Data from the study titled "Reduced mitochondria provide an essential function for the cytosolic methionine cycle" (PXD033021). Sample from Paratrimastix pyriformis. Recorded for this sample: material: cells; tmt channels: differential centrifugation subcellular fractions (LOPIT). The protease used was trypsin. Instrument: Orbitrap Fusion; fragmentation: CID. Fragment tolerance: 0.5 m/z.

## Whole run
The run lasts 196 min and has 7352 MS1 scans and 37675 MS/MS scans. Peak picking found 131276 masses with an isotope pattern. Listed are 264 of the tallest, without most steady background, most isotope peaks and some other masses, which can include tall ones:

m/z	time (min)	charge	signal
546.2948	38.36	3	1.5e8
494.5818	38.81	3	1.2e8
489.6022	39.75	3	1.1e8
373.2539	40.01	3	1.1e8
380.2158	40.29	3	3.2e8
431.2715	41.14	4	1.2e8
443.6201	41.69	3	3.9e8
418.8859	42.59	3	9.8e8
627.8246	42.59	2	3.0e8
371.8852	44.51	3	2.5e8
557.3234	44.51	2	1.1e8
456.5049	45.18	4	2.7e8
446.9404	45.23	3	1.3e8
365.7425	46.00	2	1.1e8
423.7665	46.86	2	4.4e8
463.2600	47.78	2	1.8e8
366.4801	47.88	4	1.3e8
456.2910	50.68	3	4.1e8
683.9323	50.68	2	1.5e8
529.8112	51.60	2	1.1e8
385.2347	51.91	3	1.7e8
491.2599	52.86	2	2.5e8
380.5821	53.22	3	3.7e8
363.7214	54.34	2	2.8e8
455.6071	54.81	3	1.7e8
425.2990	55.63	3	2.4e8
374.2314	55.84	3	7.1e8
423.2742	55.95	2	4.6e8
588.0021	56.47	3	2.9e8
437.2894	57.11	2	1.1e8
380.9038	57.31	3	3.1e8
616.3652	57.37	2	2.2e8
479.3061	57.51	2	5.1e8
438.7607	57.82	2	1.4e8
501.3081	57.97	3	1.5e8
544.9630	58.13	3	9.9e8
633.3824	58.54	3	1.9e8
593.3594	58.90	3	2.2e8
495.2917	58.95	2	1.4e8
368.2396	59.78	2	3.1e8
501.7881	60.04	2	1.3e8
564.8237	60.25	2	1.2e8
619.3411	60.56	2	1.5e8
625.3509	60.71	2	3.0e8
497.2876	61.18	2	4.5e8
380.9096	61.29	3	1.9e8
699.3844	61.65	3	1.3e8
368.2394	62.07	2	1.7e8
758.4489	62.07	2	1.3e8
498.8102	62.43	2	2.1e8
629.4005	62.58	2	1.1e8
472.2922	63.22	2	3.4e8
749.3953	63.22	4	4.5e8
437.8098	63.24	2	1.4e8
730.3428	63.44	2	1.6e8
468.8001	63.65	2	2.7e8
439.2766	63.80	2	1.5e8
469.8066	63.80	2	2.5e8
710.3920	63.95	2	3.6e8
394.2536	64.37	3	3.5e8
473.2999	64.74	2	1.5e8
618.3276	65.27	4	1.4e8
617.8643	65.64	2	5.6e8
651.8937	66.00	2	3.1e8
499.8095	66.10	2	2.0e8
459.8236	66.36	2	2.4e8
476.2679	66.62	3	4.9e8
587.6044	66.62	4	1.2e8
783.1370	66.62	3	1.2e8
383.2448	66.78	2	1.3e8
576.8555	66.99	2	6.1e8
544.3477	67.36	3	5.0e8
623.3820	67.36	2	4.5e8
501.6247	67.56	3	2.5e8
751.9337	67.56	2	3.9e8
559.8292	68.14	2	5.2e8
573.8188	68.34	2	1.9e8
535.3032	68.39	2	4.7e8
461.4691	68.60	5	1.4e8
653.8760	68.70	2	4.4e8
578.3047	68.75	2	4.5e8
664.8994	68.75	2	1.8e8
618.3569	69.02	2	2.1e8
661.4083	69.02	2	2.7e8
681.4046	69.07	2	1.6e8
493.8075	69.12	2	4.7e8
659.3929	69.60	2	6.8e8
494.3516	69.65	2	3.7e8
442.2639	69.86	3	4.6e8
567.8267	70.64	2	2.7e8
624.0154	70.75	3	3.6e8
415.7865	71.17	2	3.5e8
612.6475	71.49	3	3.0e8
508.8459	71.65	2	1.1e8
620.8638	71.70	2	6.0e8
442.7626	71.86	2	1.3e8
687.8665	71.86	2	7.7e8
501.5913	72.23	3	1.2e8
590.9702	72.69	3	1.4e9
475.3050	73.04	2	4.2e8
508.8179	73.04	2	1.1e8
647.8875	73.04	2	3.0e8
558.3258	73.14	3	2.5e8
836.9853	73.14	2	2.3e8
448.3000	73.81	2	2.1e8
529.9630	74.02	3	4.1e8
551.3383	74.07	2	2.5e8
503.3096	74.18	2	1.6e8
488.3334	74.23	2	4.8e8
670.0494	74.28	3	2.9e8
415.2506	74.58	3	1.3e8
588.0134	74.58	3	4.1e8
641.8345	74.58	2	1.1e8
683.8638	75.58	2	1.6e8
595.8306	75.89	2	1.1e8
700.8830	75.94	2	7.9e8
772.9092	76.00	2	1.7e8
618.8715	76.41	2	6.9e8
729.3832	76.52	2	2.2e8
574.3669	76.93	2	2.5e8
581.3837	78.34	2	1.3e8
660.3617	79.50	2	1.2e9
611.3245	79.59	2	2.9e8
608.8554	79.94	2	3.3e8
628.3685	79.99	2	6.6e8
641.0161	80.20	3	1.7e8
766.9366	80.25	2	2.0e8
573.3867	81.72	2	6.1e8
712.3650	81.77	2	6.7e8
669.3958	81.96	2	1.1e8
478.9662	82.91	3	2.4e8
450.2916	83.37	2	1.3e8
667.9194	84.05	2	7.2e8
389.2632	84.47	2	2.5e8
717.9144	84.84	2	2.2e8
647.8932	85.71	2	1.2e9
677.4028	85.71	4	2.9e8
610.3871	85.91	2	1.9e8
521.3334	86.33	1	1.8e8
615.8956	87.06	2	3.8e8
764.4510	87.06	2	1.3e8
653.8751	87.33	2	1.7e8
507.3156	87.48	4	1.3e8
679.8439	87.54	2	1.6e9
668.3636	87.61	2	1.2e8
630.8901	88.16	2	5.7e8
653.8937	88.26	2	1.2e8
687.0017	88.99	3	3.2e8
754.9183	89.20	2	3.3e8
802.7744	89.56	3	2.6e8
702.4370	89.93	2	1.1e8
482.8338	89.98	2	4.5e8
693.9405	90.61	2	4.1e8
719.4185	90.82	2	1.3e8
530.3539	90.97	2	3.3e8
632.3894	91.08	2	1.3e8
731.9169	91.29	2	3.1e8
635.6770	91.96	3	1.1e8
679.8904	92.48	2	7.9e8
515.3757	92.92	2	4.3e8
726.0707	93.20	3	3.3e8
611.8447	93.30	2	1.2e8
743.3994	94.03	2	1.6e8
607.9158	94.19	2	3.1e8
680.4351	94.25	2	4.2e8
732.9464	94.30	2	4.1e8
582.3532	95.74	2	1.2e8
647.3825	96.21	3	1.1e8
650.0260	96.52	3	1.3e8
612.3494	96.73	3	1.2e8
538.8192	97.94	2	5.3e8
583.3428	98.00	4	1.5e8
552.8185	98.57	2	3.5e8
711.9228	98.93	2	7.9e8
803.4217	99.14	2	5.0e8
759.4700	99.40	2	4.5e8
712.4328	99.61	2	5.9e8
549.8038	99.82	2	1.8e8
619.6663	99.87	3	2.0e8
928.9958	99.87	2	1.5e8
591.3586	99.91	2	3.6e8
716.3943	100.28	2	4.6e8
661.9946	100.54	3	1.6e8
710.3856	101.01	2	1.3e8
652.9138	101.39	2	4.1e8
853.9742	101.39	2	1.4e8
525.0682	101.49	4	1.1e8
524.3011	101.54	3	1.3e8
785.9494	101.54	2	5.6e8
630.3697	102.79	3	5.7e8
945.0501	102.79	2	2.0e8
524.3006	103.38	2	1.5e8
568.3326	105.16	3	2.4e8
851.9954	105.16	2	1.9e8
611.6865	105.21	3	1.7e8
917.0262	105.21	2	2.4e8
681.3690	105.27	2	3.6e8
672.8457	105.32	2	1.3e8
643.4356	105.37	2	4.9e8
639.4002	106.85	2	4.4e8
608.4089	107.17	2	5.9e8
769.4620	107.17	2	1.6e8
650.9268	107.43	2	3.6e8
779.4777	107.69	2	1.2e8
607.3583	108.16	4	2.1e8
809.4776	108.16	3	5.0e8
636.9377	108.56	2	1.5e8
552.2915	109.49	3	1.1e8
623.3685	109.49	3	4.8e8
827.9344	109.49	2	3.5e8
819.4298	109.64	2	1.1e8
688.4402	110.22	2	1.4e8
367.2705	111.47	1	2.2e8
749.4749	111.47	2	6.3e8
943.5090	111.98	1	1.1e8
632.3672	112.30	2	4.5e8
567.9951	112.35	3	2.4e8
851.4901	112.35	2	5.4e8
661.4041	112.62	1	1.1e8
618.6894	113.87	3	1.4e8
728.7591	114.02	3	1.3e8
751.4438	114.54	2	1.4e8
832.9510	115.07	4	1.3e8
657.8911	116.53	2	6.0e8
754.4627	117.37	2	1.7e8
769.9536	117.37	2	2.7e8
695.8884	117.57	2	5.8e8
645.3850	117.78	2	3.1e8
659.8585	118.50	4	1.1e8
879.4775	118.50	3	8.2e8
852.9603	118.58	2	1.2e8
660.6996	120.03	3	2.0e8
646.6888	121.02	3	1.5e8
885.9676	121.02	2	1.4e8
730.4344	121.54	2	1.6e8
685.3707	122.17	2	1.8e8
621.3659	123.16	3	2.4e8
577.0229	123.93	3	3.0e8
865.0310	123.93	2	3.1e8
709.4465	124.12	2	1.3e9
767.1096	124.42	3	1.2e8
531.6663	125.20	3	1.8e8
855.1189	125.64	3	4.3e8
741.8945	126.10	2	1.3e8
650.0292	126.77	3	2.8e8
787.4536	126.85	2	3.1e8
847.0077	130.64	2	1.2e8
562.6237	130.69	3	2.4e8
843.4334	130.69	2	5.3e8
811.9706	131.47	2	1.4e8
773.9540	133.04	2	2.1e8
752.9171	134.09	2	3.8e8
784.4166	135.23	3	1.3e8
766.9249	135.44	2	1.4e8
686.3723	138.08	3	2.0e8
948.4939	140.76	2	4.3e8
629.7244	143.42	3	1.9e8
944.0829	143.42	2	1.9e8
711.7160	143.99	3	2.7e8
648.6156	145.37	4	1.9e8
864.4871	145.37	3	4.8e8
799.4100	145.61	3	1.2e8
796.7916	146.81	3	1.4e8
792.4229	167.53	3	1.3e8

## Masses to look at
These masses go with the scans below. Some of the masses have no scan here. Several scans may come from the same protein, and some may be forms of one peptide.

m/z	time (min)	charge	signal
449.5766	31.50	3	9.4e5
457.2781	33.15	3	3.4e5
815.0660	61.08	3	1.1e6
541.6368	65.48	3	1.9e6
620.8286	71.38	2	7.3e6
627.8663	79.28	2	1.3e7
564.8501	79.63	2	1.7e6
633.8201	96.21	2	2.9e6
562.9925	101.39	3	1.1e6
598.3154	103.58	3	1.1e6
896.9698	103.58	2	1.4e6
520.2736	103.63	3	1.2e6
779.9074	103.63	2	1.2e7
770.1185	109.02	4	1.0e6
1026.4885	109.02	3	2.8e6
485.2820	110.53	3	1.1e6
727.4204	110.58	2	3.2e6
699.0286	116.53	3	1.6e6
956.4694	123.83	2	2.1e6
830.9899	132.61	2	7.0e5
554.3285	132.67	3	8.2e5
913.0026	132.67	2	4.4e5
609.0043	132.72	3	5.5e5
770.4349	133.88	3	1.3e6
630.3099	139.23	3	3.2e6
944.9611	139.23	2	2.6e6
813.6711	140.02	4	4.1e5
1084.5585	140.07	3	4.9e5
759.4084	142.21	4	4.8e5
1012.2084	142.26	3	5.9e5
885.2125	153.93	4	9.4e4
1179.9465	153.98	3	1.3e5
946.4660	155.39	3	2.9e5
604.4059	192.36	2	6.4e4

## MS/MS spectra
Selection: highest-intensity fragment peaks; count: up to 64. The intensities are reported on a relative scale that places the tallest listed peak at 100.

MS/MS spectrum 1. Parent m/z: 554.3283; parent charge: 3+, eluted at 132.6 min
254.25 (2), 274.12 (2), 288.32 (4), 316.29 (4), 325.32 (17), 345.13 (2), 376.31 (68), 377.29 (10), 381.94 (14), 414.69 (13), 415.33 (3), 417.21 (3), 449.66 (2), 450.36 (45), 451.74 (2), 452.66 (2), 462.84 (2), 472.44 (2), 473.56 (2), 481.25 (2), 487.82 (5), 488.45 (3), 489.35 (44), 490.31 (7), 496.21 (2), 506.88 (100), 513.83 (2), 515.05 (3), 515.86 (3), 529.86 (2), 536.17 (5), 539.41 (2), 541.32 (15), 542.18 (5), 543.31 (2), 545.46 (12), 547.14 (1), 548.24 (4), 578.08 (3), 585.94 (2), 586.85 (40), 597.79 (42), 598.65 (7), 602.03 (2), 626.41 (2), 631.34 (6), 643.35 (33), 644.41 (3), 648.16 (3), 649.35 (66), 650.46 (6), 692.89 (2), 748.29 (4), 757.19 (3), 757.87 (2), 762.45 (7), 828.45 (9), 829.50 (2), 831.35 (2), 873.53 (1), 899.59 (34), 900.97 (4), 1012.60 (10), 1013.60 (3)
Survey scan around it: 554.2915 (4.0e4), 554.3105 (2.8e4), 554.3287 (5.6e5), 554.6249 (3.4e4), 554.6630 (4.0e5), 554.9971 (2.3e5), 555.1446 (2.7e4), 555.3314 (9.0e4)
Identified fragments:
376.31,y1 +K[TMT6plex]
489.35,y2 +L
649.35,y3 +C[Carbamidomethyl]
325.32,y3++
762.45,y4 +L
381.94,y4++
417.21,y5++ +A
828.45,b6
414.69,b6++
899.59,b7 +A
450.36,b7++
1012.60,b8 +L
506.88,b8++
586.85,b9++ +C[Carbamidomethyl]
643.35,b10++ +L
631.34,y3-H2O
377.29,y1 13C
490.31,y2 13C
650.46,y3 13C
829.50,b6 13C
1013.60,b8 13C
Match: [TMT6plex]-ELDLGAALC[Carbamidomethyl]LK[TMT6plex] [99%]
From: Kinesin-related protein 1 (PAPYR_4179, A0ABQ8UPZ6)

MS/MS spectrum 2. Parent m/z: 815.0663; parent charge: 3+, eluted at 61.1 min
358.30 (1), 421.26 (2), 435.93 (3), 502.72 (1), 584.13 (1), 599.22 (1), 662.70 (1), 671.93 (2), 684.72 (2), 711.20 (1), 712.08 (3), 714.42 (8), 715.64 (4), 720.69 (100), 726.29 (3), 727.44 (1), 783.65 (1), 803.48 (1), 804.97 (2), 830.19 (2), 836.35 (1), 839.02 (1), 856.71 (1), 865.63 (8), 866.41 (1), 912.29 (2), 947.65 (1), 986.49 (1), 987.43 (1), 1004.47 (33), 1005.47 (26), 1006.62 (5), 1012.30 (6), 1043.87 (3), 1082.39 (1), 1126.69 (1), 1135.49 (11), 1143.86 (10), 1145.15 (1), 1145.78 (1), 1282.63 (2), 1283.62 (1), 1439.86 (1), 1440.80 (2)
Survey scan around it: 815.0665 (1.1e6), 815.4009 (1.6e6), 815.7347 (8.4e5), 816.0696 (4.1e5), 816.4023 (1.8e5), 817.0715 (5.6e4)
Identified fragments:
1004.47,y9
865.63,y17++
1043.87,y20++ +LQD
714.42,b4
435.93,b5++ +R
720.69,b12++
1012.30,b18++
1135.49,b20++ +MD
1005.47,y9 13C
Match: [TMT6plex]-QLQDRPAGASADPASQAEMDR [99%]
From: Kinesin-related protein 1 (PAPYR_4179, A0ABQ8UPZ6)

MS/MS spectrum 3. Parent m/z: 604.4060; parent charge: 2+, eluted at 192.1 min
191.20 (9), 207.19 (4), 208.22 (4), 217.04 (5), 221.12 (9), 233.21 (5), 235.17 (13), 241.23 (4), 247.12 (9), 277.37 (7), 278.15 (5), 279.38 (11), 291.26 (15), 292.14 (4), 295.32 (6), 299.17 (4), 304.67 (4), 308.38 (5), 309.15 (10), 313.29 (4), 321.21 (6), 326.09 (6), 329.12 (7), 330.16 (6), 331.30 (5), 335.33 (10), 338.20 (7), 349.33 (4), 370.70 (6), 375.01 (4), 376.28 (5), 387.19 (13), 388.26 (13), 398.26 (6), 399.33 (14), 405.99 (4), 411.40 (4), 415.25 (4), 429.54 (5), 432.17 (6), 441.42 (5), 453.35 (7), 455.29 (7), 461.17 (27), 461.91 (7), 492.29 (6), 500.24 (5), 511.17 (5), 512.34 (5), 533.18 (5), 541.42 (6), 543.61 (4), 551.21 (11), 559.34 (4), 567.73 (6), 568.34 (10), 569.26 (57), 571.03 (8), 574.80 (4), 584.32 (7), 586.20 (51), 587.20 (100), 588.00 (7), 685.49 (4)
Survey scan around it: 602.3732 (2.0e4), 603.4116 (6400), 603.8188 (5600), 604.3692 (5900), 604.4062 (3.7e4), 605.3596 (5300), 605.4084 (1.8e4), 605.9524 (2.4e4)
Identified fragments: no ion series assigned
Match: not identified

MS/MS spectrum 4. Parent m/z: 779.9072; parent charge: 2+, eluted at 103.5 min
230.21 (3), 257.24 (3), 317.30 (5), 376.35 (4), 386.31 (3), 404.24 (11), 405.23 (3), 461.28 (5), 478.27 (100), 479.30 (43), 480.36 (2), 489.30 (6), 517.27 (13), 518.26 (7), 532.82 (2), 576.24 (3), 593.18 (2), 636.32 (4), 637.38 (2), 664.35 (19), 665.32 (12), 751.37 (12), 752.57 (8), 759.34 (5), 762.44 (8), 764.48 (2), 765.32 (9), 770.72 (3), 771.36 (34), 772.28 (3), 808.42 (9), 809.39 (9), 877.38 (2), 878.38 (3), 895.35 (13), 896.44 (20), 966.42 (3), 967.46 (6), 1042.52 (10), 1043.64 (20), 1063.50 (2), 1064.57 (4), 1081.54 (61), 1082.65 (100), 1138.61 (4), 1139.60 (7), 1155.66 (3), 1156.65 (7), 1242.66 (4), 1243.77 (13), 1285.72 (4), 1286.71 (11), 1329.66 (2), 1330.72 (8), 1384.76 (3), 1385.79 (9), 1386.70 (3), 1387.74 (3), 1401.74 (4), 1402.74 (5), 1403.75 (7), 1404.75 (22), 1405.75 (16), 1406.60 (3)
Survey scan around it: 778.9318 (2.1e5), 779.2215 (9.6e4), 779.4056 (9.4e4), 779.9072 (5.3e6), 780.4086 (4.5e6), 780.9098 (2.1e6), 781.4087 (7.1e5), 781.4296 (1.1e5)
Identified fragments:
478.27,y4
593.18,y5 +D
895.35,y9
1042.52,y10 +F
1155.66,y11 +L
1242.66,y12 +S
317.30,b1 +[TMT6plex]-S
404.24,b2 +S
517.27,b3 +L
966.42,b8
1081.54,b9 +D
1285.72,b11 +GF
1384.76,b12 +V
257.24,y2-NH3
461.28,y4-NH3
576.24,y5-NH3
878.38,y9-NH3
386.31,b2-H2O
1063.50,b9-H2O
489.30,a3
636.32,a4
664.35,y6 or b4
751.37,y7 or b5
808.42,y8 or b6
771.36,precursor-H2O++
405.23,b2 13C
479.30,y4 13C
Match: [TMT6plex]-SSLFSGSADGFVR [99%]
From: U3 small nucleolar RNA-associated protein 5 (PAPYR_4432, A0ABQ8UPP3)

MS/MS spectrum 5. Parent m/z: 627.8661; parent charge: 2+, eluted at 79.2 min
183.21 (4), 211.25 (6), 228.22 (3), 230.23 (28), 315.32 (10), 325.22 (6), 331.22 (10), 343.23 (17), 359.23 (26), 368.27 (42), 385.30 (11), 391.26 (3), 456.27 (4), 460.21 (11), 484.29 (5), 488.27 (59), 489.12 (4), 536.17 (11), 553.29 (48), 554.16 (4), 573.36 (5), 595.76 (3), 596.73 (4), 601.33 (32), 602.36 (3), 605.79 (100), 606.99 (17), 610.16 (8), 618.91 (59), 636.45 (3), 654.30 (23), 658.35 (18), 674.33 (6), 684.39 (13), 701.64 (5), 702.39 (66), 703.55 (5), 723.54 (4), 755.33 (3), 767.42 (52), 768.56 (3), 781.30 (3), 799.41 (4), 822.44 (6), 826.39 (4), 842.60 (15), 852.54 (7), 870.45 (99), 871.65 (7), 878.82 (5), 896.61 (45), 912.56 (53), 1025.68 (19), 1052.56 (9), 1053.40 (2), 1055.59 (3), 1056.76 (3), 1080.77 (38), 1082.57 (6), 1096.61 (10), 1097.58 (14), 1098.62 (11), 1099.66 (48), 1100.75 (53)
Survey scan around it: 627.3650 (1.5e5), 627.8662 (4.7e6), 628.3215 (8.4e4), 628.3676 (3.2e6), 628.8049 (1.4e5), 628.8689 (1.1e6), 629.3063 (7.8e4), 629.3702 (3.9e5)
Identified fragments:
385.30,y3 +PLR
456.27,y4 +A
553.29,y5 +P
654.30,y6 +T
767.42,y7 +L
896.61,y8 +E
359.23,b1 +[TMT6plex]-E
488.27,b2 +E
601.33,b3 +L
702.39,b4 +T
799.41,b5 +P
870.45,b6 +A
368.27,y3-NH3
636.45,y6-H2O
684.39,b4-H2O
852.54,b6-H2O
331.22,a1
460.21,a2
573.36,a3
618.91,precursor-H2O++
489.12,b2 13C
554.16,y5 13C
602.36,b3 13C
703.55,b4 13C
768.56,y7 13C
871.65,b6 13C
Match: [TMT6plex]-EELTPAPLR [99%]
From: U3 small nucleolar RNA-associated protein 5 (PAPYR_4432, A0ABQ8UPP3)

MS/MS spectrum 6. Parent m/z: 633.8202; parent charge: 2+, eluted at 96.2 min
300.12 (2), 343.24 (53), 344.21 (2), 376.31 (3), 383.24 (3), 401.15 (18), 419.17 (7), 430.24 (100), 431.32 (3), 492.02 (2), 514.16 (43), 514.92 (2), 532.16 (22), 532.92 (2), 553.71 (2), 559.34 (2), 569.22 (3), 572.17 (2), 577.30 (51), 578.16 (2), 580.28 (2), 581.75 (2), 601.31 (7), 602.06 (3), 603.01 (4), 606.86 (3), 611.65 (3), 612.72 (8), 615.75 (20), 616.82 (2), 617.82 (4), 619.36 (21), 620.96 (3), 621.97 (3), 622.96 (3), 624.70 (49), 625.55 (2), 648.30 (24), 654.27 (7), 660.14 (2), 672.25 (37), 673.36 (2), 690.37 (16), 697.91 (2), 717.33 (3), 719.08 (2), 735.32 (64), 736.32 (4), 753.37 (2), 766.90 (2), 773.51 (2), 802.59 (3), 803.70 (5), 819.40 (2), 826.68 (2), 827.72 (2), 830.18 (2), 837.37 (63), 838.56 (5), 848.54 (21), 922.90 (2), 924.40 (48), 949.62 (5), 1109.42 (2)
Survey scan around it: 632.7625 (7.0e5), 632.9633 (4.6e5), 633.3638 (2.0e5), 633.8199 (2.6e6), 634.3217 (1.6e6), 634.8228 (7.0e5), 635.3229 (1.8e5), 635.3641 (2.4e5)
Identified fragments:
343.24,y3 +PAR
430.24,y4 +S
577.30,y5 +F
648.30,y6 +A
735.32,y7 +S
848.54,y8 +I
949.62,y9 +T
419.17,b4
532.16,b5 +I
619.36,b6 +S
690.37,b7 +A
837.37,b8 +F
924.40,b9 +S
717.33,y7-H2O
300.12,b3-H2O
401.15,b4-H2O
514.16,b5-H2O
601.31,b6-H2O
672.25,b7-H2O
819.40,b8-H2O
624.70,precursor-H2O++
431.32,y4 13C
578.16,y5 13C
673.36,b7-H2O 13C
736.32,y7 13C
838.56,b8 13C
Match: [Acetyl]-SSTTISAFSPAR [99%]
From: U3 small nucleolar RNA-associated protein 5 (PAPYR_4432, A0ABQ8UPP3)

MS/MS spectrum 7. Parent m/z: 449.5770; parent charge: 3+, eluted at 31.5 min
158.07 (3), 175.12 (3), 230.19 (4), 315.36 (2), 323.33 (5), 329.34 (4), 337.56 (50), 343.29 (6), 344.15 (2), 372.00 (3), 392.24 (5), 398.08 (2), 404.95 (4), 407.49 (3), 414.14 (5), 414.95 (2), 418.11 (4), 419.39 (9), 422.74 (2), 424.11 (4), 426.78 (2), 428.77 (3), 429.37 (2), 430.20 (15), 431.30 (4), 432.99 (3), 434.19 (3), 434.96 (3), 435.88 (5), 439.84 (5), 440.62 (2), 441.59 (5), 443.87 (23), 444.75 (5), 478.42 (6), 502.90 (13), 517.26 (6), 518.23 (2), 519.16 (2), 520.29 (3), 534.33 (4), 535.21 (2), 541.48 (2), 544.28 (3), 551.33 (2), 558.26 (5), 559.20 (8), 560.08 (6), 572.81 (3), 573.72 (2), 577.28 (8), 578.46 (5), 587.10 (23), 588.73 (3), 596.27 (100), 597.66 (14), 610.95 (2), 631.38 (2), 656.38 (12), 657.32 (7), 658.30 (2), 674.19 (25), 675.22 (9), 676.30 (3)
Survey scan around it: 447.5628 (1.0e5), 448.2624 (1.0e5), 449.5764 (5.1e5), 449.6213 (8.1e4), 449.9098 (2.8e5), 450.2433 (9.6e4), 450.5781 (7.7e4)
Identified fragments:
175.12,y1 +R
392.24,y3 +C[Carbamidomethyl]G
520.29,y4 +Q
577.28,y5 +G
674.19,y6 +P
337.56,y6++
502.90,y9++ +SSR
343.29,b1 +[TMT6plex]-I
430.20,b2 +S
517.26,b3 +S
587.10,b9++
656.38,b4-NH3
443.87,precursor-H2O+++
431.30,b2 13C
518.23,b3 13C
675.22,y6 13C
Match: [TMT6plex]-ISSRPGQC[Carbamidomethyl]GR [99%]
From: 40S ribosomal protein S8 (PAPYR_8712, A0ABQ8UH82)

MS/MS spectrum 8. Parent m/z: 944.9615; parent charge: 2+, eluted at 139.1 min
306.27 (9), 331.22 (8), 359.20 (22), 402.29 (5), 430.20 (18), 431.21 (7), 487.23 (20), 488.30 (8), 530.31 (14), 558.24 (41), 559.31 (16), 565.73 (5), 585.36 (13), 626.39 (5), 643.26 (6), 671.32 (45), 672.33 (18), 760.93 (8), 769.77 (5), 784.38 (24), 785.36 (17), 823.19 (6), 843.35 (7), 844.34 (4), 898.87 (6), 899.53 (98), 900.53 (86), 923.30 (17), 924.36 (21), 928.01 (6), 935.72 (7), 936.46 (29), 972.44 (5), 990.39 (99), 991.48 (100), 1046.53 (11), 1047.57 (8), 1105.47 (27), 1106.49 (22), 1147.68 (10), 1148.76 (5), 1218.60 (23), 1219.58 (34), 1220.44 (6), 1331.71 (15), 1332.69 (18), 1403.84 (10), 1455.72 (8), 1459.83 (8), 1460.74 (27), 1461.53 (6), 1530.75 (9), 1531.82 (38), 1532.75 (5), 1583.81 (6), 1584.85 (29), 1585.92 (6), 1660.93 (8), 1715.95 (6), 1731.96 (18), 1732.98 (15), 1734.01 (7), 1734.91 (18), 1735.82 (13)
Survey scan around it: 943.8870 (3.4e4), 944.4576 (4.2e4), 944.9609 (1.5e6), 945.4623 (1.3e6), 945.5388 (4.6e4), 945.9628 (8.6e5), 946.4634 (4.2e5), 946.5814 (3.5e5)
Identified fragments:
306.27,y2 +MR
843.35,y6
990.39,y7 +F
1105.47,y8 +D
1218.60,y9 +I
1331.71,y10 +I
1459.83,y12 +GA
1530.75,y13 +A
359.20,b1 +[TMT6plex]-E
430.20,b2 +A
487.23,b3 +G
558.24,b4 +A
671.32,b5 +I
784.38,b6 +I
899.53,b7 +D
1046.53,b8 +F
1147.68,b9 +T
1583.81,b12 +C[Carbamidomethyl]FE
972.44,y7-H2O
331.22,a1
402.29,a2
530.31,a4
643.26,a5
431.21,b2 13C
488.30,b3 13C
559.31,b4 13C
672.33,b5 13C
844.34,y6 13C
1047.57,b8 13C
1106.49,y8 13C
1148.76,b9 13C
Match: [TMT6plex]-EAGAIIDFTC[Carbamidomethyl]FEMR [99%]
From: Beta-amylase (PAPYR_7290, A0ABQ8UFY0)

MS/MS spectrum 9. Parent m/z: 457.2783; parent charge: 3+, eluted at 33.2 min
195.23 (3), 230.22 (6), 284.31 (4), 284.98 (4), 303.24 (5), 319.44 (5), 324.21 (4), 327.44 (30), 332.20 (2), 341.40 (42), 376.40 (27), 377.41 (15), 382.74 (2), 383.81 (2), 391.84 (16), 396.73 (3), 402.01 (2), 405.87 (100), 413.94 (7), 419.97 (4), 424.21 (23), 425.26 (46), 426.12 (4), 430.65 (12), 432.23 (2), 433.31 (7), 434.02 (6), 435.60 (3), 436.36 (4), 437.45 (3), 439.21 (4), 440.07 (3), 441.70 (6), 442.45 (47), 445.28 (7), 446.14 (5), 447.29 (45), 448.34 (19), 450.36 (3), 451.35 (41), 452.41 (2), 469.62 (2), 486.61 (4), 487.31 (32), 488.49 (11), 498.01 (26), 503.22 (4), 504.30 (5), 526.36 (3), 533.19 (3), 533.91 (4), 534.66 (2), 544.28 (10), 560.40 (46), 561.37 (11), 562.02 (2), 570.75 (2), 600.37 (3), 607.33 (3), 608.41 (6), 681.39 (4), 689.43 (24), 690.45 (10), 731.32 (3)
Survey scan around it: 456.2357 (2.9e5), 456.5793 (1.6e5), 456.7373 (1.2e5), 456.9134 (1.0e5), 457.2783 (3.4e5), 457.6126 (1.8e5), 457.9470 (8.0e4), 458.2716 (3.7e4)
Identified fragments:
376.40,y1 +K[TMT6plex]
447.29,y2 +A
560.40,y3 +L
689.43,y4 +E
442.45,y6++ +GH
487.31,b2 +K[TMT6plex]E
544.28,b3 +G
681.39,b4 +H
341.40,b4++
405.87,b5++ +E
526.36,b3-H2O
498.01,b7++ or y7-H2O++
451.35,precursor-H2O+++
488.49,b2 13C
561.37,y3 13C
690.45,y4 13C
Match: K[TMT6plex]EGHELAK[TMT6plex] [75%]; alternatively [TMT6plex]-KEGHELAK[TMT6plex] [10%]
The fragments leave the site open.
From: 40S ribosomal protein S8 (PAPYR_8712, A0ABQ8UH82)

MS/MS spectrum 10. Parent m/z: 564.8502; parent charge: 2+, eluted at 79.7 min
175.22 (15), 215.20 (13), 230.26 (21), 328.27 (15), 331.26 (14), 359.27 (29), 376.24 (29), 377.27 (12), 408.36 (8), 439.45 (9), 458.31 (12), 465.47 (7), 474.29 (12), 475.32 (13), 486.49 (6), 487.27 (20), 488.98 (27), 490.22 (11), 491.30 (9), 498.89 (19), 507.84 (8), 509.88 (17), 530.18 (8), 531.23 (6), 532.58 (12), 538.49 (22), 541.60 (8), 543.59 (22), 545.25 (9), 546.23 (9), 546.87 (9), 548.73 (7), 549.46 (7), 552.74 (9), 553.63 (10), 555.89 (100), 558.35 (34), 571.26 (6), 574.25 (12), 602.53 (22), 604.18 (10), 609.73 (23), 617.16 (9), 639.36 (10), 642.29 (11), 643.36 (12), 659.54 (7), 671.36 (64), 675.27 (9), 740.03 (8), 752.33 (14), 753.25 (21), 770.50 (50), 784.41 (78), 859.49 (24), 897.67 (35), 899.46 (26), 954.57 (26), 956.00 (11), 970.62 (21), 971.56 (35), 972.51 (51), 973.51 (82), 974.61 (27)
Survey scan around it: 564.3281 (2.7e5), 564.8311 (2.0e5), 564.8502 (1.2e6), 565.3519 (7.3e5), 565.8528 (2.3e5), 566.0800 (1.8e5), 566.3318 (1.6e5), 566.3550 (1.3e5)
Identified fragments:
175.22,y1 +R
458.31,y4 +ILG
571.26,y5 +L
642.29,y6 +A
770.50,y7 +Q
359.27,b1 +[TMT6plex]-E
487.27,b2 +Q
558.35,b3 +A
671.36,b4 +L
784.41,b5 +I
897.67,b6 +L
954.57,b7 +G
331.26,a1
643.36,a4
555.89,precursor-H2O++
Match: [TMT6plex]-EQALILGR [99%]
From: AMP deaminase (PAPYR_3550, A0ABQ8UMY7)

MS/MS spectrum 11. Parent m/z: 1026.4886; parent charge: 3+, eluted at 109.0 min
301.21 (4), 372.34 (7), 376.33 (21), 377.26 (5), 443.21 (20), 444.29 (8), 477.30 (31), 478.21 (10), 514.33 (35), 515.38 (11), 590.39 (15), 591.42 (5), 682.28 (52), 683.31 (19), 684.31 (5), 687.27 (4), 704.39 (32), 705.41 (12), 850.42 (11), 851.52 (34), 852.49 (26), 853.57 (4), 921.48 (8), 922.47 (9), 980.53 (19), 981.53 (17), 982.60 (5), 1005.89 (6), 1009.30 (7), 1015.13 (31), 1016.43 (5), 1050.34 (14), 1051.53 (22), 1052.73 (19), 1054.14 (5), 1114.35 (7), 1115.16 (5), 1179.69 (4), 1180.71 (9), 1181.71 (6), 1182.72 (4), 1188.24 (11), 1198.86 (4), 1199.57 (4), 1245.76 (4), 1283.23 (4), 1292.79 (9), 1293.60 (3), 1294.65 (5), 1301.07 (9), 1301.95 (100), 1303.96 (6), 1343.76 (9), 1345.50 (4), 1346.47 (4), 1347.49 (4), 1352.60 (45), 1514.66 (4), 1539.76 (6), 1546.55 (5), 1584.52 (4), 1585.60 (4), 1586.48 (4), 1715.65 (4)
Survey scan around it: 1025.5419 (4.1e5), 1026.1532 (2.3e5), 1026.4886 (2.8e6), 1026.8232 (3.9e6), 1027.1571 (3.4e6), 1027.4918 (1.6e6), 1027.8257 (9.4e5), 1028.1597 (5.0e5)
Identified fragments:
376.33,y1 +K[TMT6plex]
477.30,y2 +T
590.39,y3 +L
704.39,y4 +N
851.52,y5 +F
980.53,y6 +E
1051.53,y7 +A
1180.71,y8 +E
1539.76,y11 +DDE
301.21,b1 +[TMT6plex]-A
372.34,b2 +A
443.21,b3 +A
514.33,b4 +A
682.28,b6 +PA
850.42,b8 +PA
921.48,b9 +A
1179.69,b11 +EE
1294.65,b12 +D
1301.07,b23++
377.26,y1 13C
444.29,b3 13C
478.21,y2 13C
515.38,b4 13C
591.42,y3 13C
683.31,b6 13C
1181.71,y8 13C
Match: [TMT6plex]-AAAAPAPAAEEDDEDDEEAEFNLTK[TMT6plex] [99%]
From: U3 small nucleolar RNA-associated protein 5 (PAPYR_4432, A0ABQ8UPP3)

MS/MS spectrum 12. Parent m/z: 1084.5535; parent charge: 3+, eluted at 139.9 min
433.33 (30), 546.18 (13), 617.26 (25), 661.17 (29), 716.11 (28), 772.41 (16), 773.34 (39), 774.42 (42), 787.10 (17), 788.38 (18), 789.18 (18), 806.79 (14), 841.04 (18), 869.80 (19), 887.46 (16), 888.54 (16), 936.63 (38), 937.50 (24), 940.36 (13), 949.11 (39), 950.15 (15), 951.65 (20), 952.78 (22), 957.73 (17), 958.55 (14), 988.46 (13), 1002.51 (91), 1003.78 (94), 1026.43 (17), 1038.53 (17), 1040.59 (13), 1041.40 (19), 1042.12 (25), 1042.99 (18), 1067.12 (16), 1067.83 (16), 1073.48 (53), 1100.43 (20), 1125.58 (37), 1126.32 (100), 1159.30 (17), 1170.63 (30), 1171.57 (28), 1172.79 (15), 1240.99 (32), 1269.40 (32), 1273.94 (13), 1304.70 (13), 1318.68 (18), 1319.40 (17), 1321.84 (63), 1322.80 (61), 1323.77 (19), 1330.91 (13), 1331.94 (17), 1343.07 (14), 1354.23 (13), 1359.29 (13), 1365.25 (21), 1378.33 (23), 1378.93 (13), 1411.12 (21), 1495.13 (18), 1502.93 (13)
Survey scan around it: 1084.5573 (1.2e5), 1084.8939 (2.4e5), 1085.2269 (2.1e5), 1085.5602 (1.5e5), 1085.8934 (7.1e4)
Identified fragments:
433.33,y2 +GK[TMT6plex]
546.18,y3 +L
617.26,y4 +A
773.34,y6 +GV
936.63,y7 +Y
1073.48,y8 +H
1330.91,y10 +EQ
1041.40,y16++
1125.58,y18++ +PA
789.18,y19+++ +D
788.38,b5
887.46,b6 +V
1002.51,b7 +D
1170.63,b9 +PA
787.10,b13++
1026.43,b16++ +WYE
937.50,y7 13C
1171.57,b9 13C
Match: [TMT6plex]-GC[Carbamidomethyl]IVEVDPAPYAAWYEQHYGVALGK[TMT6plex] [90%]
From: 40S ribosomal protein S8 (PAPYR_8712, A0ABQ8UH82)

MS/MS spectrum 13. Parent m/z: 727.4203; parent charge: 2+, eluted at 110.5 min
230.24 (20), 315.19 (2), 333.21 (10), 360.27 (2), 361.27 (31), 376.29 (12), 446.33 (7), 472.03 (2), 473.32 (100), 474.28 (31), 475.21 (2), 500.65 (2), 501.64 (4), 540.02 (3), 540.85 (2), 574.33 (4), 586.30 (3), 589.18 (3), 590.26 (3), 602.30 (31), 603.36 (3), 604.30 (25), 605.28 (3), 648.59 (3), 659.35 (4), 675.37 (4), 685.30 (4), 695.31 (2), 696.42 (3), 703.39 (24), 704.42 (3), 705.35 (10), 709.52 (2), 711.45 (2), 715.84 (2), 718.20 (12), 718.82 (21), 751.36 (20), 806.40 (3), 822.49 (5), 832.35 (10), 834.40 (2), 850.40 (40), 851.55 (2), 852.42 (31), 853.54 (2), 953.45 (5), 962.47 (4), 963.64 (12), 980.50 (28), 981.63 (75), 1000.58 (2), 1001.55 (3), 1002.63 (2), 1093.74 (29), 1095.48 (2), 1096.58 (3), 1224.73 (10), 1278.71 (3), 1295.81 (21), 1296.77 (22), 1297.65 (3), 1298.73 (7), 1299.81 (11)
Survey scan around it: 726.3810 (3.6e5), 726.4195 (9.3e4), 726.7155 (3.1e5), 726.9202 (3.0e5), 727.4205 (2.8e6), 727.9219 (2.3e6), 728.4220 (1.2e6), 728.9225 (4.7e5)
Identified fragments:
376.29,y1 +K[TMT6plex]
473.32,y2 +P
604.30,y3 +M
751.36,y4 +F
852.42,y5 +T
980.50,y6 +Q
1093.74,y7 +I
361.27,b1 +[TMT6plex]-M
602.30,b3 +IQ
703.39,b4 +T
850.40,b5 +F
981.63,b6 +M
586.30,y3-H2O
834.40,y5-H2O
962.47,y6-H2O
685.30,b4-H2O
832.35,b5-H2O
333.21,a1
446.33,a2
574.33,a3
675.37,a4
822.49,a5
953.45,a6
963.64,b6-H2O or y6-NH3
718.20,precursor-H2O++
603.36,b3 13C
605.28,y3 13C
704.42,b4 13C
851.55,b5 13C
853.54,y5 13C
Match: [TMT6plex]-MIQTFMPK[TMT6plex] [99%]
From: TLC domain-containing protein (PAPYR_2632, A0ABQ8UPS5)

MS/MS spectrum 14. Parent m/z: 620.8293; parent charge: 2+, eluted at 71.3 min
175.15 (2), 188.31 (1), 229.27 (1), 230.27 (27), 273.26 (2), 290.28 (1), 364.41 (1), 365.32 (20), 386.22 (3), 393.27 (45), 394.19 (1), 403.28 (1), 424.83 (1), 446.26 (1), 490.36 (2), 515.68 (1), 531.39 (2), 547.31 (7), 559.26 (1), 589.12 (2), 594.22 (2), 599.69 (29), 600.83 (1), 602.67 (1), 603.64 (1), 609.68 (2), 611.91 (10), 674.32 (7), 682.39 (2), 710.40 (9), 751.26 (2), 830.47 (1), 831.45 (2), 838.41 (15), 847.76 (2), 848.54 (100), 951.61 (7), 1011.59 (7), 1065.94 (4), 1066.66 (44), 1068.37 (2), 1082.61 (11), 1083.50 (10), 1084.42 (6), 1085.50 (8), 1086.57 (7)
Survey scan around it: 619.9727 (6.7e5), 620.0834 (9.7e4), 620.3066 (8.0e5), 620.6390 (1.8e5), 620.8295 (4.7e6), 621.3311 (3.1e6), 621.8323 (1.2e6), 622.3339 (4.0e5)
Identified fragments:
175.15,y1 +R
403.28,y3 +LD
751.26,y6 +GYQ
848.54,y7 +P
393.27,b1 +[TMT6plex]-Y
547.31,b3 +PG
710.40,b4 +Y
838.41,b5 +Q
951.61,b6 +L
1066.66,b7 +D
273.26,y2-NH3
386.22,y3-NH3
831.45,y7-NH3
365.32,a1
611.91,precursor-H2O++
394.19,b1 13C
Match: [TMT6plex]-YPGYQLDR [99%]
From: Beta-amylase (PAPYR_7290, A0ABQ8UFY0)

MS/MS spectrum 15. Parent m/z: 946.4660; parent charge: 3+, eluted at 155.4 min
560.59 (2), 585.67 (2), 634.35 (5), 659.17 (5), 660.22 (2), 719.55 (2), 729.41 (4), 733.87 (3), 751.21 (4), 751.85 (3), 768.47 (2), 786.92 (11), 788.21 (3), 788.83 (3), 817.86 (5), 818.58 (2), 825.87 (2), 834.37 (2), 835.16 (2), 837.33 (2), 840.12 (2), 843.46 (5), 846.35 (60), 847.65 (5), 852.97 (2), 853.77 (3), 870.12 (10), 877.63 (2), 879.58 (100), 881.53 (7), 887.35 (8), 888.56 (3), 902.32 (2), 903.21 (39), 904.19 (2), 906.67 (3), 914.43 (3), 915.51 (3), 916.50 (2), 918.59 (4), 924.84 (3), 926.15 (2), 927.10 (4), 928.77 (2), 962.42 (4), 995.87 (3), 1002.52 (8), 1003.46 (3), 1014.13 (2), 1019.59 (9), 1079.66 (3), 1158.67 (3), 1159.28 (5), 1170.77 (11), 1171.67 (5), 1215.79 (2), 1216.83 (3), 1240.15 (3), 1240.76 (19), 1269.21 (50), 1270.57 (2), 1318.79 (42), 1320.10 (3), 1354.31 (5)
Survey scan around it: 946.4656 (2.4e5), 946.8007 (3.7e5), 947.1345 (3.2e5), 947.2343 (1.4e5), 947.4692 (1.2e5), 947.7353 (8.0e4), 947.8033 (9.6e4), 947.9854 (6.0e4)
Relative to scan 12, the neutral mass is about 414.26 Da lighter. Shared peaks include scan 12's b5, b6, b7 and b13++. Shifted by that mass, divided by the ion's charge: scan 12's y16++ to 834.37 (y14++ here).
Identified fragments:
834.37,y14++
870.12,y15++ +A
788.21,b5
887.35,b6 +V
1002.52,b7 +D
786.92,b13++
879.58,b14++ +W
1003.46,b7 13C
Match: [TMT6plex]-GC[Carbamidomethyl]IVEVDPAPYAAWYEQHYGVAL [99%]
From: 40S ribosomal protein S8 (PAPYR_8712, A0ABQ8UH82)

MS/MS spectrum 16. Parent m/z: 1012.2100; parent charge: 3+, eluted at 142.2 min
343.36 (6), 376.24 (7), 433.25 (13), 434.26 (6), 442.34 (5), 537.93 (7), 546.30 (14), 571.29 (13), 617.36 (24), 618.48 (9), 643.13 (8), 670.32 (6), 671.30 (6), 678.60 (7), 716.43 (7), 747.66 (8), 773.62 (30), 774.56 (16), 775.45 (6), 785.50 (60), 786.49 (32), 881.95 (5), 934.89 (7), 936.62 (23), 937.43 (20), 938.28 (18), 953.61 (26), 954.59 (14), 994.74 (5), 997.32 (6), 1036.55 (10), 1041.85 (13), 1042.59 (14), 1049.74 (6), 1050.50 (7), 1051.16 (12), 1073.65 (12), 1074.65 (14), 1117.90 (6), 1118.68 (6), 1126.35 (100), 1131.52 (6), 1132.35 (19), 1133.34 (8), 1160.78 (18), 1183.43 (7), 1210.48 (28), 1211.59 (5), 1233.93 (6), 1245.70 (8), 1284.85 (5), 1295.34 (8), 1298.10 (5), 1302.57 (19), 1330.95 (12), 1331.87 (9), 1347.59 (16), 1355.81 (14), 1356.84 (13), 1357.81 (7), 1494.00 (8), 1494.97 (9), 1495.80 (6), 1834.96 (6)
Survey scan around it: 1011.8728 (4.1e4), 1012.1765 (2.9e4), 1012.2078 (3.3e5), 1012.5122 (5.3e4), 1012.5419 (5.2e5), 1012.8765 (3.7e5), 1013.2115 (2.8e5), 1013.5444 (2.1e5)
Relative to scan 12, the neutral mass is about 217.03 Da lighter. Shared peaks include scan 12's y2, y3, y4, y6, y7, y8, y10 and y16++. Moved by the same mass, divided by the ion's charge: that scan's b5 to 571.29 (b3 here), b6 to 670.32 (b4 here), b7 to 785.50 (b5 here), b9 to 953.61 (b7 here), b13++ to 678.60 (b11++ here).
Identified fragments:
376.24,y1 +K[TMT6plex]
433.25,y2 +G
546.30,y3 +L
617.36,y4 +A
716.43,y5 +V
773.62,y6 +G
936.62,y7 +Y
1073.65,y8 +H
1330.95,y10 +EQ
1494.00,y11 +Y
747.66,y11++
1041.85,y16++
1183.43,y19++ +DPA
343.36,b1 +[TMT6plex]-I
442.34,b2 +V
571.29,b3 +E
670.32,b4 +V
785.50,b5 +D
953.61,b7 +PA
1284.85,b10 +PYA
643.13,b10++
1355.81,b11 +A
678.60,b11++
1131.52,b17++
618.48,y4 13C
774.56,y6 13C
786.49,b5 13C
954.59,b7 13C
1331.87,y10 13C
1356.84,b11 13C
1494.97,y11 13C
Match: [TMT6plex]-IVEVDPAPYAAWYEQHYGVALGK[TMT6plex] [99%]
From: 40S ribosomal protein S8 (PAPYR_8712, A0ABQ8UH82)

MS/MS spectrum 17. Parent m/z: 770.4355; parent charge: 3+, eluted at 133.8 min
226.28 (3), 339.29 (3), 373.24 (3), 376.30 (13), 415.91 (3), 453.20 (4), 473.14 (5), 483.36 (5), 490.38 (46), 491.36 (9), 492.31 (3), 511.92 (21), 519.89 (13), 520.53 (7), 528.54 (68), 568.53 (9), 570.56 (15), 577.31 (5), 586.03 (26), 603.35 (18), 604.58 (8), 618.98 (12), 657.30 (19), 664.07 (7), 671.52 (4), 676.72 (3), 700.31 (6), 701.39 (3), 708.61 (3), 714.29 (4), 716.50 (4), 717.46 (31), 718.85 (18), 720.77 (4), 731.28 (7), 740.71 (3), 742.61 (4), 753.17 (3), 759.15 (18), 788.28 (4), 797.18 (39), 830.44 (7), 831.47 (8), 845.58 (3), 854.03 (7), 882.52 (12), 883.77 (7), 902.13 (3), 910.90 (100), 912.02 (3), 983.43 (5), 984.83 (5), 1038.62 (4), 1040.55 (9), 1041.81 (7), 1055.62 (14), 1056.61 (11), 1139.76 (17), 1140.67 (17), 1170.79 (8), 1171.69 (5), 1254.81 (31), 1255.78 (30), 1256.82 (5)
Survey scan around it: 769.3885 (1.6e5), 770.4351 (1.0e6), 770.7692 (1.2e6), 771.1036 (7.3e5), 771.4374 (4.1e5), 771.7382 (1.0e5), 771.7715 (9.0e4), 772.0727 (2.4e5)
Identified fragments:
376.30,y1 +K[TMT6plex]
490.38,y2 +N
603.35,y3 +L
717.46,y4 +N
830.44,y5 +L
415.91,y5++
1055.62,y7 +PQ
528.54,y7++
1170.79,y8 +D
586.03,y8++
664.07,y10++ +GV
882.52,b6
983.43,b7 +T
1040.55,b8 +G
1139.76,b9 +V
570.56,b9++
1254.81,b10 +D
797.18,b13++ +PQL
854.03,b14++ +N
910.90,b15++ +L
1038.62,y7-NH3
511.92,b8-H2O++
618.98,b10-H2O++
491.36,y2 13C
1056.61,y7 13C
1171.69,y8 13C
1255.78,b10 13C
Match: [TMT6plex]-LGAFTYTGVDPQLNLNK[TMT6plex] [99%]
From: Uncharacterized protein (PAPYR_10236, A0ABQ8U9A8)

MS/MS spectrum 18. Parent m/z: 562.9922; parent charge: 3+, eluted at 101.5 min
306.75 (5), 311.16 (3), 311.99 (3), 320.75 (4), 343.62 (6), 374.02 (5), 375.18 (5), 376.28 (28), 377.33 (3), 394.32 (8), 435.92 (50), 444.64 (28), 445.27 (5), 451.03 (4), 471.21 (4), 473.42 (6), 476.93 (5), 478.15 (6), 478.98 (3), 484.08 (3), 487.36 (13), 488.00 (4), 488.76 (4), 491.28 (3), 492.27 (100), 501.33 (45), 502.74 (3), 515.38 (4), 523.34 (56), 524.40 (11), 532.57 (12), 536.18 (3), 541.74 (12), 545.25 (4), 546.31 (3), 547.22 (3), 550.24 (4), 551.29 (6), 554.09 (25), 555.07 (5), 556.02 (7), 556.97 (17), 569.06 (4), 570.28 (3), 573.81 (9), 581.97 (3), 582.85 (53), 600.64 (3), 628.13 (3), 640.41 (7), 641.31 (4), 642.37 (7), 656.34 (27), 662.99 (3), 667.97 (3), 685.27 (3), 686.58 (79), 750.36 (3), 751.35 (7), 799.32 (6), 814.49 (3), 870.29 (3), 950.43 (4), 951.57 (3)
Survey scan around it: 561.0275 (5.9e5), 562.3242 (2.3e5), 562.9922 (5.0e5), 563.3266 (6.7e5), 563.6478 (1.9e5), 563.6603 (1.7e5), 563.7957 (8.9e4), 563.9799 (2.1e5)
Identified fragments:
376.28,y1 +K[TMT6plex]
523.34,y2 +F
640.41,b4
394.32,b5++ +F
444.64,b6++ +T
501.33,b7++ +I
582.85,b8++ +Y
656.34,b9++ +F
435.92,b6-H2O++
492.27,b7-H2O++
573.81,y7++ or b8-H2O++
556.97,precursor-H2O+++
377.33,y1 13C
641.31,b4 13C
Match: [TMT6plex]-SHSVFTIYFK[TMT6plex] [99%]
From: Kinesin-related protein 1 (PAPYR_4179, A0ABQ8UPZ6)

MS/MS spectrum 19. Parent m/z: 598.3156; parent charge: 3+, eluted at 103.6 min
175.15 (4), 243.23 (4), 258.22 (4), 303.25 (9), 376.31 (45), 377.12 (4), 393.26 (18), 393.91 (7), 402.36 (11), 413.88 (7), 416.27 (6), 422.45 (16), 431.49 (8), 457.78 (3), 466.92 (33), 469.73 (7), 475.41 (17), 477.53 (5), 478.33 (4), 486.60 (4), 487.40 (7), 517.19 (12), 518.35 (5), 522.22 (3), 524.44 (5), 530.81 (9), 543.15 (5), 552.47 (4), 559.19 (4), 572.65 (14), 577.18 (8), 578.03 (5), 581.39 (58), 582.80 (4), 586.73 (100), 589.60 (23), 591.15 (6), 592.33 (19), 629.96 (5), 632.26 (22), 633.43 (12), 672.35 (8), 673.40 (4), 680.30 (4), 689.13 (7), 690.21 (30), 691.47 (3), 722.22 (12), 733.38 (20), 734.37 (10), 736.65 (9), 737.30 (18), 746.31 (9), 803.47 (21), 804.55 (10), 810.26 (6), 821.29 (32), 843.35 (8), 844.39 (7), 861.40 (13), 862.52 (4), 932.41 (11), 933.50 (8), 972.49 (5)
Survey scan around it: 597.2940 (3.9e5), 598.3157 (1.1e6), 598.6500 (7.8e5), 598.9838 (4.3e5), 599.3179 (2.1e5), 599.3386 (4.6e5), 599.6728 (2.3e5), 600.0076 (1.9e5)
Identified fragments:
175.15,y1 +R
303.25,y2 +Q
416.27,y3 +L
517.19,y4 +T
632.26,y5 +D
733.38,y6 +T
861.40,y7 +Q
552.47,y9++ +LE
690.21,b4
803.47,b5 +L
402.36,b5++
932.41,b6 +E
466.92,b6++
530.81,b7++ +Q
581.39,b8++ +T
746.31,b11++ +DTL
672.35,b4-H2O
592.33,precursor-H2O+++
518.35,y4 13C
633.43,y5 13C
673.40,b4-H2O 13C
734.37,y6 13C
804.55,b5 13C
862.52,y7 13C
933.50,b6 13C
Match: [TMT6plex]-DMLTLEQTDTLQR [99%]
From: COMM domain-containing protein 5 (PAPYR_156, A0ABQ8UWU2)

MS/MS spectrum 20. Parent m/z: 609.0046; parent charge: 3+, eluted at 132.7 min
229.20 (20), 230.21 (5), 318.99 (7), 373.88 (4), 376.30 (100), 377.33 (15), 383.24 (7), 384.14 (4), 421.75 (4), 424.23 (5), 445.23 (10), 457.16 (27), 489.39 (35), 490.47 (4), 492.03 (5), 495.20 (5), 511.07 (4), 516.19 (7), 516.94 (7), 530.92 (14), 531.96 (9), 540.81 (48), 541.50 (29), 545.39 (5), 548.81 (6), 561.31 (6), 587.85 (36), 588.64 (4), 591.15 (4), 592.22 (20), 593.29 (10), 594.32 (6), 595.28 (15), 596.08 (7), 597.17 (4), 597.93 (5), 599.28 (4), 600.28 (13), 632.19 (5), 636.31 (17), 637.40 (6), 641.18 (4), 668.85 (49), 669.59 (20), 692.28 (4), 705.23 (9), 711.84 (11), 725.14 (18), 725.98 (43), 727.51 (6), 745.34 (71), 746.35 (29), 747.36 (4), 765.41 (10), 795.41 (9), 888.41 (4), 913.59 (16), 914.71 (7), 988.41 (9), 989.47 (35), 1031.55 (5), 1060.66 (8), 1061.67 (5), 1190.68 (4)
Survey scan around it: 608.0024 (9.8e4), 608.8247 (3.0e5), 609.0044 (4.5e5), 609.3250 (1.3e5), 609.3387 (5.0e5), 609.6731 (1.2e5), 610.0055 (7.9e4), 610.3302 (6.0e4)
Identified fragments:
376.30,y1 +K[TMT6plex]
489.39,y2 +I
636.31,y3 +M[Oxidation]
765.41,y4 +E
383.24,y4++
540.81,y7++ +PAF
545.39,b2 +[TMT6plex]-EW
745.34,b4 +SI
421.75,b5++ +P
913.59,b6 +A
1060.66,b7 +F
530.92,b7++
595.28,b8++ +E
668.85,b9++ +M[Oxidation]
457.16,b6++ or y5++
725.14,y10-H2O++ or b10++
377.33,y1 13C
490.47,y2 13C
637.40,y3 13C
746.35,b4 13C
914.71,b6 13C
1061.67,b7 13C
Match: [TMT6plex]-EWSIPAFEM[Oxidation]IK[TMT6plex] [99%]
From: U3 small nucleolar RNA-associated protein 5 (PAPYR_4432, A0ABQ8UPP3)

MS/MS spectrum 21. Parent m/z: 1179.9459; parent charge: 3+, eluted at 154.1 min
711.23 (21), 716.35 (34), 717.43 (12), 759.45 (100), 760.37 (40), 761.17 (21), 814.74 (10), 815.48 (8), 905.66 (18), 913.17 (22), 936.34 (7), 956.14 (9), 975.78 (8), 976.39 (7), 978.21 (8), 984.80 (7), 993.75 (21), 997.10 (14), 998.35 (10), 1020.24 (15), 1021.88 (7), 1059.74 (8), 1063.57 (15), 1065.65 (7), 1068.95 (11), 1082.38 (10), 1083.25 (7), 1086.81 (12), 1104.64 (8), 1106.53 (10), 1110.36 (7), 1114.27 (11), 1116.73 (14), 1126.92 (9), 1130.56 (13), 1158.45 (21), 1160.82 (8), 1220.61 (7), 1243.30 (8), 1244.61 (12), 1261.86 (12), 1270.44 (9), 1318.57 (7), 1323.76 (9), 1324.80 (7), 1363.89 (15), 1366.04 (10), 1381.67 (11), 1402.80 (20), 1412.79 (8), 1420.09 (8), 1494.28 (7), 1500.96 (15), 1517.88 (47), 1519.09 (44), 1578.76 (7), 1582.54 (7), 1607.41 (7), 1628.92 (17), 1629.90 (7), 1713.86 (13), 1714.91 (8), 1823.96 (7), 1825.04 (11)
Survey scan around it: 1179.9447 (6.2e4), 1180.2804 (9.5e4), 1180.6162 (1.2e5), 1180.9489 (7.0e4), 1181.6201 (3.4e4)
Identified fragments:
716.35,y6
815.48,y7 +V
1063.57,y9 +FT
1323.76,y11 +PY
711.23,y12++ +P
1517.88,y13 +P
759.45,y13++
1713.86,y15 +PV
1116.73,b9
1244.61,b10 +Q
1628.92,b13 +QQQ
1825.04,b15 +PV
913.17,b15++
1059.74,b18++ +PVP
1582.54,b27++
1402.80,y12-H2O or b24-H2O++
1500.96,b12 or y13-NH3
717.43,y6 13C
1324.80,y11 13C
1629.90,b13 13C
1714.91,y15 13C
Match: [TMT6plex]-DSEQAPTTGQQQQPVPVPPPYFTVPFPSLR [90%]
From: Peptidase A22A (PAPYR_2771, A0ABQ8UTP8)

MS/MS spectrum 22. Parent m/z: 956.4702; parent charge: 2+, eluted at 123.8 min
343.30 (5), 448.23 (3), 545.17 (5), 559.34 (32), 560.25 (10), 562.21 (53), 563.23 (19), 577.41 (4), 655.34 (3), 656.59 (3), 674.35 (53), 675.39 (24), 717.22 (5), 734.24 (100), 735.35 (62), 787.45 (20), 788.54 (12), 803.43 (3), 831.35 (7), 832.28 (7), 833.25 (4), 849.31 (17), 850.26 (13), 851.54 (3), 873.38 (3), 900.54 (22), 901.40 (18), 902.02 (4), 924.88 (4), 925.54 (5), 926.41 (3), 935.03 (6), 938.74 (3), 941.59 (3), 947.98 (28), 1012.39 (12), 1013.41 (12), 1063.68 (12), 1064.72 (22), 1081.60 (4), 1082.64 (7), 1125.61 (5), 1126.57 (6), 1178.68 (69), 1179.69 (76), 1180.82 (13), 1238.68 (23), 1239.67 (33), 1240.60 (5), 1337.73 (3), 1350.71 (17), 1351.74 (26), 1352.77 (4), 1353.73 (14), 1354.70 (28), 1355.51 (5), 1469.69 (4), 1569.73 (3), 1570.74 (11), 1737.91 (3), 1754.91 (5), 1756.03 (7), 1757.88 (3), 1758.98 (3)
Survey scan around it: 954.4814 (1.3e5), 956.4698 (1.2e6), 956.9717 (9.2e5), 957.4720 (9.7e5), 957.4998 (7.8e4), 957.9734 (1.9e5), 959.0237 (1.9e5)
Identified fragments:
448.23,y3 +WSR
562.21,y4 +N
734.24,y6 +GD
849.31,y7 +N[Deamidated]
1012.39,y8 +Y
1125.61,y9 +I
1238.68,y10 +L
1353.73,y11 +D
1569.73,y13 +TD
343.30,b1 +[TMT6plex]-L
559.34,b3 +TD
674.35,b4 +D
787.45,b5 +L
900.54,b6 +I
1063.68,b7 +Y
1178.68,b8 +N[Deamidated]
1350.71,b10 +GD
1737.91,b13 +NWS
545.17,y4-NH3
717.22,y6-NH3
831.35,y7-H2O
832.28,y7-NH3
560.25,b3 13C
563.23,y4 13C
675.39,b4 13C
735.35,y6 13C
788.54,b5 13C
833.25,y7-NH3 13C
Match: [TMT6plex]-LTDDLIYN[Deamidated]GDNWSR [99%]
From: Beta-amylase (PAPYR_7290, A0ABQ8UFY0)

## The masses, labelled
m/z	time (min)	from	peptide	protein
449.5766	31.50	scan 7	[TMT6plex]-ISSRPGQC[Carbamidomethyl]GR	40S ribosomal protein S8 (A0ABQ8UH82)
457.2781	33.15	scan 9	K[TMT6plex]EGHELAK[TMT6plex] (site uncertain)	40S ribosomal protein S8 (A0ABQ8UH82)
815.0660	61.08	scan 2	[TMT6plex]-QLQDRPAGASADPASQAEMDR	Kinesin-related protein 1 (A0ABQ8UPZ6)
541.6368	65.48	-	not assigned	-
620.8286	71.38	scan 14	[TMT6plex]-YPGYQLDR	Beta-amylase (A0ABQ8UFY0)
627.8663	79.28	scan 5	[TMT6plex]-EELTPAPLR	U3 small nucleolar RNA-associated protein 5 (A0ABQ8UPP3)
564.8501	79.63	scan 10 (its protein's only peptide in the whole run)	[TMT6plex]-EQALILGR	AMP deaminase (A0ABQ8UMY7) (rests on one peptide)
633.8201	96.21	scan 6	[Acetyl]-SSTTISAFSPAR	U3 small nucleolar RNA-associated protein 5 (A0ABQ8UPP3)
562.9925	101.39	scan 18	[TMT6plex]-SHSVFTIYFK[TMT6plex]	Kinesin-related protein 1 (A0ABQ8UPZ6)
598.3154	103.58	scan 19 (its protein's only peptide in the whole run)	[TMT6plex]-DMLTLEQTDTLQR	COMM domain-containing protein 5 (A0ABQ8UWU2) (rests on one peptide)
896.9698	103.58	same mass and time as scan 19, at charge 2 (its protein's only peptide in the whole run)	[TMT6plex]-DMLTLEQTDTLQR	COMM domain-containing protein 5 (A0ABQ8UWU2) (rests on one peptide)
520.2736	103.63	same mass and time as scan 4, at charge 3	[TMT6plex]-SSLFSGSADGFVR	U3 small nucleolar RNA-associated protein 5 (A0ABQ8UPP3)
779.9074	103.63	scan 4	[TMT6plex]-SSLFSGSADGFVR	U3 small nucleolar RNA-associated protein 5 (A0ABQ8UPP3)
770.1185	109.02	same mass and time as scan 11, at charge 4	[TMT6plex]-AAAAPAPAAEEDDEDDEEAEFNLTK[TMT6plex]	U3 small nucleolar RNA-associated protein 5 (A0ABQ8UPP3)
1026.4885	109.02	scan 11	[TMT6plex]-AAAAPAPAAEEDDEDDEEAEFNLTK[TMT6plex]	U3 small nucleolar RNA-associated protein 5 (A0ABQ8UPP3)
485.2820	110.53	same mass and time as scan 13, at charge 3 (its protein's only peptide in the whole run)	[TMT6plex]-MIQTFMPK[TMT6plex]	TLC domain-containing protein (A0ABQ8UPS5) (rests on one peptide)
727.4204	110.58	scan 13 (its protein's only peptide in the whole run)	[TMT6plex]-MIQTFMPK[TMT6plex]	TLC domain-containing protein (A0ABQ8UPS5) (rests on one peptide)
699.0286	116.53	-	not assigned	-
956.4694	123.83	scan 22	[TMT6plex]-LTDDLIYN[Deamidated]GDNWSR	Beta-amylase (A0ABQ8UFY0)
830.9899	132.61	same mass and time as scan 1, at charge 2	[TMT6plex]-ELDLGAALC[Carbamidomethyl]LK[TMT6plex]	Kinesin-related protein 1 (A0ABQ8UPZ6)
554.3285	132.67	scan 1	[TMT6plex]-ELDLGAALC[Carbamidomethyl]LK[TMT6plex]	Kinesin-related protein 1 (A0ABQ8UPZ6)
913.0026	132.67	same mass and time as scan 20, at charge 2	[TMT6plex]-EWSIPAFEM[Oxidation]IK[TMT6plex]	U3 small nucleolar RNA-associated protein 5 (A0ABQ8UPP3)
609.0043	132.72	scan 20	[TMT6plex]-EWSIPAFEM[Oxidation]IK[TMT6plex]	U3 small nucleolar RNA-associated protein 5 (A0ABQ8UPP3)
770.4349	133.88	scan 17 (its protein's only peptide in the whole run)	[TMT6plex]-LGAFTYTGVDPQLNLNK[TMT6plex]	Uncharacterized protein (A0ABQ8U9A8) (rests on one peptide)
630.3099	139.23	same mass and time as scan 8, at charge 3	[TMT6plex]-EAGAIIDFTC[Carbamidomethyl]FEMR	Beta-amylase (A0ABQ8UFY0)
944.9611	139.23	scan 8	[TMT6plex]-EAGAIIDFTC[Carbamidomethyl]FEMR	Beta-amylase (A0ABQ8UFY0)
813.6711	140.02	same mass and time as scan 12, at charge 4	[TMT6plex]-GC[Carbamidomethyl]IVEVDPAPYAAWYEQHYGVALGK[TMT6plex]	40S ribosomal protein S8 (A0ABQ8UH82)
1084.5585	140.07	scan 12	[TMT6plex]-GC[Carbamidomethyl]IVEVDPAPYAAWYEQHYGVALGK[TMT6plex]	40S ribosomal protein S8 (A0ABQ8UH82)
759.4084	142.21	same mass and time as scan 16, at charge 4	[TMT6plex]-IVEVDPAPYAAWYEQHYGVALGK[TMT6plex]	40S ribosomal protein S8 (A0ABQ8UH82)
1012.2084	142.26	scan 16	[TMT6plex]-IVEVDPAPYAAWYEQHYGVALGK[TMT6plex]	40S ribosomal protein S8 (A0ABQ8UH82)
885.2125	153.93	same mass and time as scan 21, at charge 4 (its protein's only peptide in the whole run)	[TMT6plex]-DSEQAPTTGQQQQPVPVPPPYFTVPFPSLR	Peptidase A22A (A0ABQ8UTP8) (rests on one peptide)
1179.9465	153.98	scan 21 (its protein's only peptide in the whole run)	[TMT6plex]-DSEQAPTTGQQQQPVPVPPPYFTVPFPSLR	Peptidase A22A (A0ABQ8UTP8) (rests on one peptide)
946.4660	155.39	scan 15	[TMT6plex]-GC[Carbamidomethyl]IVEVDPAPYAAWYEQHYGVAL	40S ribosomal protein S8 (A0ABQ8UH82)
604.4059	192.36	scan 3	not assigned	-

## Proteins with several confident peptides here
- Scans 1, 2 and 18: 3 peptides of Kinesin-related protein 1 (PAPYR_4179, A0ABQ8UPZ6). These scans cover residues 18-28, 232-241 and 389-409 of its 584 residues.
- Scans 4, 5, 6, 11 and 20: 5 peptides of U3 small nucleolar RNA-associated protein 5 (PAPYR_4432, A0ABQ8UPP3). These scans cover residues 2-13, 114-137, 252-260 and 729-753 of its 883 residues.
- Scans 7, 9, 12, 15 and 16: 5 peptides of 40S ribosomal protein S8 (PAPYR_8712, A0ABQ8UH82). These scans cover residues 99-123, 157-164 and 179-188 of its 214 residues.
- Scans 8, 14 and 22: 3 peptides of Beta-amylase (PAPYR_7290, A0ABQ8UFY0). These scans cover residues 190-197, 336-349 and 414-427 of its 438 residues.